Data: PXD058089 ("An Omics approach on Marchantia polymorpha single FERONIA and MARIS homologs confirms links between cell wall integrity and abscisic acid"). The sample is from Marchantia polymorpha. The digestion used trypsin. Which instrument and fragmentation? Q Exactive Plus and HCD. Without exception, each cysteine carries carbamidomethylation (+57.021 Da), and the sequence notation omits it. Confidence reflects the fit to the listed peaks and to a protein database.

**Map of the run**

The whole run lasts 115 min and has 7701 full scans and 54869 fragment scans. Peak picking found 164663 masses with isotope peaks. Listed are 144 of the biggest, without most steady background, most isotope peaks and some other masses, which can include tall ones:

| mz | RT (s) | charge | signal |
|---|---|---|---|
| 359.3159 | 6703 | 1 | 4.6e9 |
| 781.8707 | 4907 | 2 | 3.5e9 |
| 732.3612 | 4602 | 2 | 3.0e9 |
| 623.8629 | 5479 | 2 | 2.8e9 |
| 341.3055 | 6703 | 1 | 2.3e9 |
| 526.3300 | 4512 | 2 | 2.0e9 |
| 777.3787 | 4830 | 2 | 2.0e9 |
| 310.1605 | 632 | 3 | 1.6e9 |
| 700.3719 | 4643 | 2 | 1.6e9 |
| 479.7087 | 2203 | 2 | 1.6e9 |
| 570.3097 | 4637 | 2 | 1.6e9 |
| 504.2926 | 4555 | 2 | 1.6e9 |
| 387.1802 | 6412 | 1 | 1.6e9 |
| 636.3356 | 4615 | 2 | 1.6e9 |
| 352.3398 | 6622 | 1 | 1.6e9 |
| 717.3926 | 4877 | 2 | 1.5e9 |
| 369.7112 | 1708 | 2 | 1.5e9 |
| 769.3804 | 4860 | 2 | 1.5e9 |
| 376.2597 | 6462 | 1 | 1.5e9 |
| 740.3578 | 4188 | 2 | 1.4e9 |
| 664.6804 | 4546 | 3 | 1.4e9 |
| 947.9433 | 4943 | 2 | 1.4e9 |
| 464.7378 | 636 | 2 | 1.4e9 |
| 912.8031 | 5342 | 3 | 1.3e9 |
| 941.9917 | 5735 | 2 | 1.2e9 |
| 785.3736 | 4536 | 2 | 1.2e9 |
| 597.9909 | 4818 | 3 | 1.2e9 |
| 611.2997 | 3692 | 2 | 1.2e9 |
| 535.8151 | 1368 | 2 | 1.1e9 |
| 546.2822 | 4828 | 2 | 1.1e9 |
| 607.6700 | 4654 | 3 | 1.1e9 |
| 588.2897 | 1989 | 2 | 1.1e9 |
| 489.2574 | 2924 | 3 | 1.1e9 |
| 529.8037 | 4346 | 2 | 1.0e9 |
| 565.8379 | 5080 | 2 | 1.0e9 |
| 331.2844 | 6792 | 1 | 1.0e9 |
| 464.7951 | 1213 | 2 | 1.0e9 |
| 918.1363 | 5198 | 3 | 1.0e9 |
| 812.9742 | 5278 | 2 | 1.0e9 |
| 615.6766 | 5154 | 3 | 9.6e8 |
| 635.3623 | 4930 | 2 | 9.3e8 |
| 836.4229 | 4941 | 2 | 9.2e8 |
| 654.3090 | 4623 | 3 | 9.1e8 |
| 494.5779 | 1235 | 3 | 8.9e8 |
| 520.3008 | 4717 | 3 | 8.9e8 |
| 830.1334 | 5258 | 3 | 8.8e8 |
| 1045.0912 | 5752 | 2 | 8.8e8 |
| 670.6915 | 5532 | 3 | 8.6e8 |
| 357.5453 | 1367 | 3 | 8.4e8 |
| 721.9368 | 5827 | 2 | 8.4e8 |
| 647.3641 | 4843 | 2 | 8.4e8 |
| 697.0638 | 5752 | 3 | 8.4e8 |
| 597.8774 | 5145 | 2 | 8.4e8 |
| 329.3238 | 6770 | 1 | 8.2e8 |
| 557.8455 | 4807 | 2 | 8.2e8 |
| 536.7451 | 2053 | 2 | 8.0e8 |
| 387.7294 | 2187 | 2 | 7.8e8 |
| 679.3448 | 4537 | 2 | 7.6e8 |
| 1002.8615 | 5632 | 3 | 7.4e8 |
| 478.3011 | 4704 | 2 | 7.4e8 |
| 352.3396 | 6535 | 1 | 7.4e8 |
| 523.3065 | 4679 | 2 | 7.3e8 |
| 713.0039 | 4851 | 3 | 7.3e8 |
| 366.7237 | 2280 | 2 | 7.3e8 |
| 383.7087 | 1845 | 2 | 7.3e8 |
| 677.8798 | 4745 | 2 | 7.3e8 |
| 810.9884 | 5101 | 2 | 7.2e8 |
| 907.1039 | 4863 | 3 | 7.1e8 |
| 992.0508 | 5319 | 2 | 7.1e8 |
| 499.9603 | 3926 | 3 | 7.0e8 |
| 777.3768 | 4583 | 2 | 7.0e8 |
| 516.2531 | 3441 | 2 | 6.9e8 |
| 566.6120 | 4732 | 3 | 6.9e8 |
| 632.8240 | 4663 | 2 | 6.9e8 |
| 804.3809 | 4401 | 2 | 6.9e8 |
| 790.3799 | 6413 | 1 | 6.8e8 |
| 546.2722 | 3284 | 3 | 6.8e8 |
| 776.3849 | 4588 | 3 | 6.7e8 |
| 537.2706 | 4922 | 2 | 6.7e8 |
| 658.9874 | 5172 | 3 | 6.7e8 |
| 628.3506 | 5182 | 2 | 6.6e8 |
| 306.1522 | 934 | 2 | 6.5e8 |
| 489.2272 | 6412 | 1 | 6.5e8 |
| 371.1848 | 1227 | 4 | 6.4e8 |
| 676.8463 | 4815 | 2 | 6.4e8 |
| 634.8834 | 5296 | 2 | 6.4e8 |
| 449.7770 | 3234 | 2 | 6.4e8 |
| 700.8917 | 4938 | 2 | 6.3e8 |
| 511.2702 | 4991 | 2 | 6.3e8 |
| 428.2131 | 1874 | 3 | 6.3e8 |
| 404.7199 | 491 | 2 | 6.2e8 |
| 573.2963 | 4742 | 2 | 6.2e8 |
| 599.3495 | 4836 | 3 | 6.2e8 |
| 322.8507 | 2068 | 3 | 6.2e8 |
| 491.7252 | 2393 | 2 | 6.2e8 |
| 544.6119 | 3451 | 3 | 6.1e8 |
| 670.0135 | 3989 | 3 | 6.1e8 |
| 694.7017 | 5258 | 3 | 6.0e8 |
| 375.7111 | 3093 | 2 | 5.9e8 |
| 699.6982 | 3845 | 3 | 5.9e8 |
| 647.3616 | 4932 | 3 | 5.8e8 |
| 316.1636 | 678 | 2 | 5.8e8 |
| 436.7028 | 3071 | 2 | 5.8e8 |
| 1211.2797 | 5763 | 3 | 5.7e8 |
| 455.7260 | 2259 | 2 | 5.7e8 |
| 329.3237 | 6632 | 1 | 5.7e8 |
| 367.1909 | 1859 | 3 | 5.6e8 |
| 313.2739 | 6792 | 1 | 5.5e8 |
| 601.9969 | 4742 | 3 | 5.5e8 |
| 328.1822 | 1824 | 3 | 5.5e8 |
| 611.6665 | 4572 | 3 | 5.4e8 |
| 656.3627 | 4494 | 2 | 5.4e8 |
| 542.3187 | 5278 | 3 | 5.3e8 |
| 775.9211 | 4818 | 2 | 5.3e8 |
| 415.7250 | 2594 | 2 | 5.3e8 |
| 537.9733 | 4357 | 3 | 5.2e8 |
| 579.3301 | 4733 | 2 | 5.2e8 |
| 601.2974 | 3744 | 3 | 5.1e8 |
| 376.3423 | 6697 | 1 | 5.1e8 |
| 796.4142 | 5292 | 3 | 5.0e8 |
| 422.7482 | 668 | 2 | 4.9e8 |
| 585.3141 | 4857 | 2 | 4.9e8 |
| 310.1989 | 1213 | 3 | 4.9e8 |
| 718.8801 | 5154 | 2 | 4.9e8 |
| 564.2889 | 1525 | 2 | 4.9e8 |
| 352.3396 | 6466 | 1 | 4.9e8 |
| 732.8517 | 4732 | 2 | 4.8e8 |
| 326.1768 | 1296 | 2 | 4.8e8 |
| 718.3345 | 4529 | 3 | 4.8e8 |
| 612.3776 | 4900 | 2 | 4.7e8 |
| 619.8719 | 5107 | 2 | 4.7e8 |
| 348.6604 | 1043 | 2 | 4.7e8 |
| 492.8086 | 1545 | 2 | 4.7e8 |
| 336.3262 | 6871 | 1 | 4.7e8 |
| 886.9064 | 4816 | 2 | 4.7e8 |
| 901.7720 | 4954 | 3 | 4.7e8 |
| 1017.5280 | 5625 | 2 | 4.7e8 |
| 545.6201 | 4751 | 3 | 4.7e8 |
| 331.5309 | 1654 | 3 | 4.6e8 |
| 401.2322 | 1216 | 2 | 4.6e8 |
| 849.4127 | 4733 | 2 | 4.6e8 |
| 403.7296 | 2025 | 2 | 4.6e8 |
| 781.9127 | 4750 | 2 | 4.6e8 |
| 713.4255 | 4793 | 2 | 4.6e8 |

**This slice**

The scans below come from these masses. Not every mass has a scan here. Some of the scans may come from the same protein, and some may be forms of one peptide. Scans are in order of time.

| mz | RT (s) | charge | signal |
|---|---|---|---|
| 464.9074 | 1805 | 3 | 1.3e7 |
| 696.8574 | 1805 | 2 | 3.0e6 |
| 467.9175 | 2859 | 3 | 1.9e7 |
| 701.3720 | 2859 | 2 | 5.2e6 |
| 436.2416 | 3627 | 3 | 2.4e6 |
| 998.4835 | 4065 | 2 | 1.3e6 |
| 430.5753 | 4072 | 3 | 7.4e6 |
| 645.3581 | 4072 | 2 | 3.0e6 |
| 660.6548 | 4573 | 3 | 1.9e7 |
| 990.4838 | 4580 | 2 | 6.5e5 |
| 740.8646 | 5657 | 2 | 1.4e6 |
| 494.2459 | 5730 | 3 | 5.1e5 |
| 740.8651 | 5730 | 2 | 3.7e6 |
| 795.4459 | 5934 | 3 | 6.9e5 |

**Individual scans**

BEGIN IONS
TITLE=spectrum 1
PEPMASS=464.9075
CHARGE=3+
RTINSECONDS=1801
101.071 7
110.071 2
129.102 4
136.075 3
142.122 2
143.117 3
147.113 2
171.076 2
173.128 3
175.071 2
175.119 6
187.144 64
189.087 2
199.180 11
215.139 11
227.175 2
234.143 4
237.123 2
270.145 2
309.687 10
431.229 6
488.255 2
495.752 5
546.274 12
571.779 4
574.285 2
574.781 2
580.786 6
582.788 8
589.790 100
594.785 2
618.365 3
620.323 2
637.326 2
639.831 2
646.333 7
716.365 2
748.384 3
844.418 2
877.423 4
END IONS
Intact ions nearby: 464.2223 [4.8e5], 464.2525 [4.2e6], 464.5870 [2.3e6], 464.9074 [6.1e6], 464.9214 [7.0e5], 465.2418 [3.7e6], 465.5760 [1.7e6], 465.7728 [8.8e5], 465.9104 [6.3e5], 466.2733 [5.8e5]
Sequences that fit:
* TLSTEQDLSSRR [99%]
Peak assignments:
y1: 175.12
y5: 618.37
y5²⁺: 309.69
y7²⁺: 431.23
y8²⁺: 495.75
y9²⁺: 546.27
y10²⁺: 589.79
y11²⁺: 646.33
b2: 215.14
y4-NH3: 488.26
y6-NH3: 716.37
y7-NH3: 844.42
y10-H2O²⁺: 580.79
y11-H2O²⁺: 637.33
a2: 187.14
internal ST-H2O: 171.08
internal SS: 175.07
internal ST: 189.09
Q immonium: 101.07

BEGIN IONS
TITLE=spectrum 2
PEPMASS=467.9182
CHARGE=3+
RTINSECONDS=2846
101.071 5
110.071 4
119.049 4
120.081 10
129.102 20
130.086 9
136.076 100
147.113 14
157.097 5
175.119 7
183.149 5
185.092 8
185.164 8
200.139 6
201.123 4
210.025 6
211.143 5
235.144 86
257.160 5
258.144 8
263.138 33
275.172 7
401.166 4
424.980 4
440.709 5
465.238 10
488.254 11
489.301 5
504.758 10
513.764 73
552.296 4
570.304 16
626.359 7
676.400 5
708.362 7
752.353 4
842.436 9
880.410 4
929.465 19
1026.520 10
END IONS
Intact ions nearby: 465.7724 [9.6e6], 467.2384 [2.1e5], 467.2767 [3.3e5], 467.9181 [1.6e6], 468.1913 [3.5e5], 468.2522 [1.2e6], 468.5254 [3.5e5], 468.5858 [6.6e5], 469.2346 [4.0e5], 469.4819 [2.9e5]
Sequences that fit:
* YVLPSTDHTIQK [99%]
Peak assignments:
y1: 147.11
y2: 275.17
y4: 489.30
y5: 626.36
y7: 842.44
y8: 929.47
y8²⁺: 465.24
y9: 1026.52
y9²⁺: 513.76
y10²⁺: 570.30
b2: 263.14
y1-H2O: 129.10
y1-NH3: 130.09
y2-H2O: 257.16
y2-NH3: 258.14
y9-H2O²⁺: 504.76
a2: 235.14
internal PS-CO: 157.10
internal LP-CO: 183.15
internal PS: 185.09
internal LP: 211.14
internal PSTD: 401.17
Q immonium: 101.07
H immonium: 110.07
Y immonium: 136.08

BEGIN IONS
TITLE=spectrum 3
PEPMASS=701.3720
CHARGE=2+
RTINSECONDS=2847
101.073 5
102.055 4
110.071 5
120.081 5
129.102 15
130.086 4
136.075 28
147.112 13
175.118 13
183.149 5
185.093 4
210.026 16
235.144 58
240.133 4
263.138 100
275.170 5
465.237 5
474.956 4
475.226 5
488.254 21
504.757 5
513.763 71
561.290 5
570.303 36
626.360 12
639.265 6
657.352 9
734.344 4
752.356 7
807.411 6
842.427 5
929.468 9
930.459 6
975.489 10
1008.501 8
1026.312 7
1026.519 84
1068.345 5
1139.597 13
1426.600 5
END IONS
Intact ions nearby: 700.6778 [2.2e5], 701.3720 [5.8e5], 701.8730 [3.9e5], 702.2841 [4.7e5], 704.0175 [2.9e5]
Same neutral mass as scan 2, at another charge and at about the same time. The peaks in common include that scan's y2, y5, y7, y8, y8²⁺, y9, y9²⁺ and y10²⁺.
Sequences that fit:
* YVLPSTDHTIQK [99%]
Peak assignments:
y1: 147.11
y2: 275.17
y5: 626.36
y7: 842.43
y8: 929.47
y8²⁺: 465.24
y9: 1026.52
y9²⁺: 513.76
y10: 1139.60
y10²⁺: 570.30
b2: 263.14
y1-H2O: 129.10
y1-NH3: 130.09
y9-H2O: 1008.50
y9-H2O²⁺: 504.76
a2: 235.14
internal PS: 185.09
H immonium: 110.07
Y immonium: 136.08

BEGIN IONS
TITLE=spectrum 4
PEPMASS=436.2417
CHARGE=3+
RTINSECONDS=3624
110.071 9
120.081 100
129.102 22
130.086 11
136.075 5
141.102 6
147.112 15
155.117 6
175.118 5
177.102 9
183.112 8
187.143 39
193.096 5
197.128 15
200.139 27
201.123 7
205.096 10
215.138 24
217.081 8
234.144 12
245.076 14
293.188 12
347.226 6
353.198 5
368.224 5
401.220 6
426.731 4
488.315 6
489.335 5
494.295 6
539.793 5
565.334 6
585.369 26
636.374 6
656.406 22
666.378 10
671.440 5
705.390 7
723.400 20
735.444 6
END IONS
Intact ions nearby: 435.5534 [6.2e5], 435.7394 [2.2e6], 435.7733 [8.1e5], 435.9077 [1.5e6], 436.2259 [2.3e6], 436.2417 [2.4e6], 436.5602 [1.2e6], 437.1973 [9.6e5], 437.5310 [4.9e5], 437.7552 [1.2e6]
Sequences that fit:
* NIDEVVM(ox)TLKK as its M+1 isotope [90%]
Peak assignments:
y1: 147.11
y4: 489.34
y5: 636.37
y6: 735.44
y6²⁺: 368.22
y9²⁺: 539.79
y1-H2O: 129.10
y1-NH3: 130.09
y6-CH4SO: 671.44
a2: 200.14

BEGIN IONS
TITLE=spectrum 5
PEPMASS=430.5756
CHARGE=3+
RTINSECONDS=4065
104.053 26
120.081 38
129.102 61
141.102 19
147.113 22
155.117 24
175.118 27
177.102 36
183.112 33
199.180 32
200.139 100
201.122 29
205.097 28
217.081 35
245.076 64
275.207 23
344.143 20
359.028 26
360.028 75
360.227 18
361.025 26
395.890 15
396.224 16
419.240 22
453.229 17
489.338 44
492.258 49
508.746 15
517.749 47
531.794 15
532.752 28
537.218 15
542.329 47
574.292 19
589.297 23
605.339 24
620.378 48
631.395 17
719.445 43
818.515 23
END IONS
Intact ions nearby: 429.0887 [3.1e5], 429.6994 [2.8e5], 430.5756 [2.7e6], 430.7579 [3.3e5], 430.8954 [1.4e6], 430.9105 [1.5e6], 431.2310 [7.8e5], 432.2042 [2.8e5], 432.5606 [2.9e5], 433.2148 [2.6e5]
Sequences that fit:
* NIDEVVMTLKK [99%]
Peak assignments:
y1: 147.11
y2: 275.21
y4: 489.34
y5: 620.38
y6: 719.45
y6²⁺: 360.23
y7: 818.52
y9²⁺: 531.79
y1-H2O: 129.10
a2: 200.14
internal DEV: 344.14
M immonium: 104.05

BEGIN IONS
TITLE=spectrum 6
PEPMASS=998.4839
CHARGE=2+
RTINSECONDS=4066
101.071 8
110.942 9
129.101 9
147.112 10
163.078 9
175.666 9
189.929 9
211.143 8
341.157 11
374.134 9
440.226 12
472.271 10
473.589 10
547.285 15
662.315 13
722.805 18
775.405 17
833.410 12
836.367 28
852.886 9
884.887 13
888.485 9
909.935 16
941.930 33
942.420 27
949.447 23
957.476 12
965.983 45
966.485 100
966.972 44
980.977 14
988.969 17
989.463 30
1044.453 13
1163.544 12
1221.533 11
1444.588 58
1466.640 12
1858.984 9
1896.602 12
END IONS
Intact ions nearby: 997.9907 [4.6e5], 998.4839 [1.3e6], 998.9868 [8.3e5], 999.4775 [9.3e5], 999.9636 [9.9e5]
Sequences that fit:
* LPQGEHLLCDAPEM(ox)IEK [90%]
Peak assignments:
y1: 147.11
y7: 833.41
y10: 1221.53
y16²⁺: 941.93
b2: 211.14
b6: 662.32
b7: 775.41
b8: 888.49
b10: 1163.54
y1-H2O: 129.10
y4-CH4SO: 472.27
y9-CH4SO: 1044.45
y15-NH3²⁺: 884.89
y16-CH4SO²⁺: 909.94
p-H2O²⁺: 989.46
internal PEM(ox): 374.13
Q immonium: 101.07

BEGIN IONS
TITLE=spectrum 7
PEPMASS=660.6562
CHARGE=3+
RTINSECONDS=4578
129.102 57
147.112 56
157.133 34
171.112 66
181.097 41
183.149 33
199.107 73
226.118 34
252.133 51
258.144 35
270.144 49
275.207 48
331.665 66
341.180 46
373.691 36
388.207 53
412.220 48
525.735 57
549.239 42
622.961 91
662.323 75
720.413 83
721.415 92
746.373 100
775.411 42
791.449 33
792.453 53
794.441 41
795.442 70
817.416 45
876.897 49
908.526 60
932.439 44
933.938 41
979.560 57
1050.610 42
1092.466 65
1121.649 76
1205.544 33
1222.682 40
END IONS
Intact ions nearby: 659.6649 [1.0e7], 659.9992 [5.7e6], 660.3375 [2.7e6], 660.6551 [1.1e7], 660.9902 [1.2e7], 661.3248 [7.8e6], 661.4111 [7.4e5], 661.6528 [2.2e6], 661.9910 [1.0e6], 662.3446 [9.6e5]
Relative to scan 6, this peptide measures about 16.01 Da lighter. Shared peaks include that scan's b6, b7 and y1. Shifted by that mass, divided by the ion's charge: that scan's y7 to 817.42, y10 to 1205.54, y16²⁺ to 933.94.
Sequences that fit:
* LPQGEHLLCDAPEMIEK [99%]
Peak assignments:
y1: 147.11
y6: 746.37
y6²⁺: 373.69
y7: 817.42
y8: 932.44
y9: 1092.47
y10: 1205.54
y16²⁺: 933.94
y16³⁺: 622.96
b6: 662.32
b6²⁺: 331.67
b7: 775.41
b7²⁺: 388.21
y1-H2O: 129.10
y2-H2O: 258.14
y15-NH3²⁺: 876.90
a2: 183.15
internal PQGEH: 549.24

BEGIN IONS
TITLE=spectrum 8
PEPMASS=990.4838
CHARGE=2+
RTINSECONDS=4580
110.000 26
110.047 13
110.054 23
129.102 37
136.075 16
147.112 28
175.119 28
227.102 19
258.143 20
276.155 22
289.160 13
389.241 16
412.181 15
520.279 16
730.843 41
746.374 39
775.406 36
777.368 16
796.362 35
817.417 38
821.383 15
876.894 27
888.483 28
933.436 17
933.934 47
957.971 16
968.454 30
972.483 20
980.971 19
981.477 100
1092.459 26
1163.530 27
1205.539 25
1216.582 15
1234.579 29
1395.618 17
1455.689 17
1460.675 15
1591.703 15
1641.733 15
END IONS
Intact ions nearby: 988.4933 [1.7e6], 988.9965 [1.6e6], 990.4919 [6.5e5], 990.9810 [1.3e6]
The same neutral mass as scan 7, at another charge and at about the same time. The peaks in common include scan 7's b7, y1, y6, y7, y9, y10 and y16²⁺.
Sequences that fit:
* LPQGEHLLCDAPEMIEK [99%]
Peak assignments:
y1: 147.11
y2: 276.16
y3: 389.24
y4: 520.28
y6: 746.37
y7: 817.42
y9: 1092.46
y10: 1205.54
y12: 1455.69
y14: 1641.73
y14²⁺: 821.38
y16²⁺: 933.93
b7: 775.41
b8: 888.48
b10: 1163.53
b11: 1234.58
b13: 1460.68
b13²⁺: 730.84
b14: 1591.70
b14²⁺: 796.36
y1-H2O: 129.10
y2-H2O: 258.14
y15-NH3²⁺: 876.89
b11-H2O: 1216.58
p-H2O²⁺: 981.48
internal PE: 227.10
internal PQGE: 412.18

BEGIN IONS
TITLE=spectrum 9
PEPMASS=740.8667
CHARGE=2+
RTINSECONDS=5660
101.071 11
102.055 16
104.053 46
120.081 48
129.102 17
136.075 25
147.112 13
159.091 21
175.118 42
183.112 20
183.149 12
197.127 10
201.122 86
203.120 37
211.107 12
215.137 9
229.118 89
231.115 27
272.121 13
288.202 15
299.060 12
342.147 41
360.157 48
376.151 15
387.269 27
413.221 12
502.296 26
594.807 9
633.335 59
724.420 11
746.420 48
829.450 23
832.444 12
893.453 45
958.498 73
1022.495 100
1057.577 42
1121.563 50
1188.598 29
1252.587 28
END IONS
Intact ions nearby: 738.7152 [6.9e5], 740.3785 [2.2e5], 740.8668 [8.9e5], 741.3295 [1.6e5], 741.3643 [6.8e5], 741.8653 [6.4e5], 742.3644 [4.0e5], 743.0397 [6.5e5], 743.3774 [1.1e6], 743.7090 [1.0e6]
Sequences that fit:
* EVMVEM(ox)IMDVLR [99%]
Peak assignments:
y1: 175.12
y2: 288.20
y3: 387.27
y4: 502.30
y5: 633.34
y6: 746.42
y7: 893.45
y8: 1022.50
y9: 1121.56
b2: 229.12
b3: 360.16
y7-CH4SO: 829.45
y8-CH4SO: 958.50
y10-CH4SO: 1188.60
b2-H2O: 211.11
b3-H2O: 342.15
a1: 102.06
a2: 201.12
internal VM-CO: 203.12
internal VM: 231.12
internal VEM(ox): 376.15
M immonium: 104.05

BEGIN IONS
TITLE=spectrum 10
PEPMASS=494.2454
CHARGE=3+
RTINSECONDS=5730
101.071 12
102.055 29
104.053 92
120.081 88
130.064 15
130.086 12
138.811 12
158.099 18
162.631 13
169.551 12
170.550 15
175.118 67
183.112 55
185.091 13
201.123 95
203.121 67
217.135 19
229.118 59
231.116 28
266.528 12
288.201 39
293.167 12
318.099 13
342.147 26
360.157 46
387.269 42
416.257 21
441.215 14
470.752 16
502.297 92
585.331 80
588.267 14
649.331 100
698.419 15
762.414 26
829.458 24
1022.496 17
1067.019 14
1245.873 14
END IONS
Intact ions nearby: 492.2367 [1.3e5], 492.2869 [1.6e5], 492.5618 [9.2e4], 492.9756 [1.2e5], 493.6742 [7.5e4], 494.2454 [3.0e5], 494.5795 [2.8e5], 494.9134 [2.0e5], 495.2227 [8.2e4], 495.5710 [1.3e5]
Same neutral mass as scan 9, in a different charge state. A modification may sit on another residue here, which would move the fragments between the two sites. Shared peaks include that scan's b2, b3, y1, y2, y3, y4 and y8.
Sequences that fit:
* EVMVEMIM(ox)DVLR [99%]
Peak assignments:
y1: 175.12
y2: 288.20
y3: 387.27
y4: 502.30
y5: 649.33
y6: 762.41
y8: 1022.50
b2: 229.12
b3: 360.16
b5: 588.27
y5-CH4SO: 585.33
y6-CH4SO: 698.42
y7-CH4SO: 829.46
b3-H2O: 342.15
b4-H2O: 441.22
a1: 102.06
a2: 201.12
internal VM-CO: 203.12
internal VM: 231.12
M immonium: 104.05

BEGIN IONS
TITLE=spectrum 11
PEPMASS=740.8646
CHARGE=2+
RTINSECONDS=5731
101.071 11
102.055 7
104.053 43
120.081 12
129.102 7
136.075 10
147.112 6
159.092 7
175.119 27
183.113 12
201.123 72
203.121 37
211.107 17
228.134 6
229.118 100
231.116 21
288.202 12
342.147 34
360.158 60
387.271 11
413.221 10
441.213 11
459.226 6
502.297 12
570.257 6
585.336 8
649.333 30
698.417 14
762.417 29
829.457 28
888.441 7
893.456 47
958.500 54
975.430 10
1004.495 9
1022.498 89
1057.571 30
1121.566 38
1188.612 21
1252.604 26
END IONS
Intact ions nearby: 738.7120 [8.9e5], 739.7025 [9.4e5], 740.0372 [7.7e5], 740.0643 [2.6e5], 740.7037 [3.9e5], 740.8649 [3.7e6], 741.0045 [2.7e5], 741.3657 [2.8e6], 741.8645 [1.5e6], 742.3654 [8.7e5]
Same neutral mass as scan 10, at another charge and at about the same time. Recurring here: that scan's b3, y1, y2, y3, y4, y5, y6 and y8.
Sequences that fit:
* EVMVEMIM(ox)DVLR [99%]
Peak assignments:
y1: 175.12
y2: 288.20
y3: 387.27
y4: 502.30
y5: 649.33
y6: 762.42
y7: 893.46
y8: 1022.50
y9: 1121.57
y10: 1252.60
b2: 229.12
b3: 360.16
b4: 459.23
y5-CH4SO: 585.34
y6-CH4SO: 698.42
y7-CH4SO: 829.46
y8-CH4SO: 958.50
y8-H2O: 1004.50
y9-CH4SO: 1057.57
y10-CH4SO: 1188.61
b2-H2O: 211.11
b3-H2O: 342.15
b4-H2O: 441.21
b5-H2O: 570.26
a1: 102.06
a2: 201.12
internal VM-CO: 203.12
internal VM: 231.12
M immonium: 104.05

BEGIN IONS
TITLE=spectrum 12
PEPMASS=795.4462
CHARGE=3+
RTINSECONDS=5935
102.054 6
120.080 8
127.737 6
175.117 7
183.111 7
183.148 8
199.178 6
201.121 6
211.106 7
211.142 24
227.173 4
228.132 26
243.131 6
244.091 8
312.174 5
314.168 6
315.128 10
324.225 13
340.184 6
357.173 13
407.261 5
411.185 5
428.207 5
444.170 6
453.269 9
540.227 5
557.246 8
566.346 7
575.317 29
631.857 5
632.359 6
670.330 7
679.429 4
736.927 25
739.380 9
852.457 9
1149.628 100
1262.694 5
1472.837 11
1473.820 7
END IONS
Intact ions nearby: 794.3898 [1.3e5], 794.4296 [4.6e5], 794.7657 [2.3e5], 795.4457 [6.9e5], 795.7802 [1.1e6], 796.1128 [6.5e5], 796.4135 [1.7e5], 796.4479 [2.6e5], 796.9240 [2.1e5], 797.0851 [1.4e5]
Sequences that fit:
* LNEAELIEPLIPSILANLEHR [99%]
Peak assignments:
y1: 175.12
y2: 312.17
y6: 739.38
y7: 852.46
y10: 1149.63
y10²⁺: 575.32
y11: 1262.69
y11²⁺: 631.86
y13: 1472.84
y13²⁺: 736.93
b2: 228.13
b3: 357.17
b4: 428.21
b5: 557.25
b6: 670.33
b2-NH3: 211.11
b4-NH3: 411.19
b5-NH3: 540.23
internal SI-H2O: 183.11
internal PL-CO: 183.15
internal LI-CO: 199.18
internal SI: 201.12
internal PL: 211.14
internal LI: 227.17
internal EL: 243.13
internal NE: 244.09
internal AEL: 314.17
internal NEA: 315.13
internal PLI: 324.23
internal IEP: 340.18
internal NEAE: 444.17
internal LIEP: 453.27
E immonium: 102.05
y11²⁺ iso1: 632.36

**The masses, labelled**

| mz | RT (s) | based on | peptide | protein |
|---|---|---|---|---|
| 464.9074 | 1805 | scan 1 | TLSTEQDLSSRR | Coatomer subunit beta (A0A176VSJ2) |
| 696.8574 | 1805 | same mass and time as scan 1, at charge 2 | TLSTEQDLSSRR | Coatomer subunit beta (A0A176VSJ2) |
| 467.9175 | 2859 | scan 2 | YVLPSTDHTIQK | Coatomer subunit beta (A0A176VSJ2) |
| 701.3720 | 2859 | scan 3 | YVLPSTDHTIQK | Coatomer subunit beta (A0A176VSJ2) |
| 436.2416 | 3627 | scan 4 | NIDEVVM(ox)TLKK as its M+1 isotope | Coatomer subunit beta (A0A176VSJ2) |
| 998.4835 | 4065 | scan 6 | LPQGEHLLCDAPEM(ox)IEK | Coatomer subunit beta (A0A176VSJ2) |
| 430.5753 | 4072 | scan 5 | NIDEVVMTLKK | Coatomer subunit beta (A0A176VSJ2) |
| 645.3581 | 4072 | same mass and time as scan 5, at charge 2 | NIDEVVMTLKK | Coatomer subunit beta (A0A176VSJ2) |
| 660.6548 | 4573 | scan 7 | LPQGEHLLCDAPEMIEK | Coatomer subunit beta (A0A176VSJ2) |
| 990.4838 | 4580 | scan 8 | LPQGEHLLCDAPEMIEK | Coatomer subunit beta (A0A176VSJ2) |
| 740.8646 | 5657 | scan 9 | EVMVEM(ox)IMDVLR | Coatomer subunit beta (A0A176VSJ2) |
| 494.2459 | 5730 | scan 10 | EVMVEMIM(ox)DVLR | Coatomer subunit beta (A0A176VSJ2) |
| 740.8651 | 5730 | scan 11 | EVMVEMIM(ox)DVLR | Coatomer subunit beta (A0A176VSJ2) |
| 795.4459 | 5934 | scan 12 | LNEAELIEPLIPSILANLEHR | Coatomer subunit beta (A0A176VSJ2) |

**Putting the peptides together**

- Scans 1, 2, 3, 4, 5, 6, 7, 8, 9, 10, 11 and 12: 6 peptides of Coatomer subunit beta (AXG93_369s1130, A0A176VSJ2). These scans cover residues 61-72, 123-143, 161-189, 312-323 and 348-358 of its 953 residues.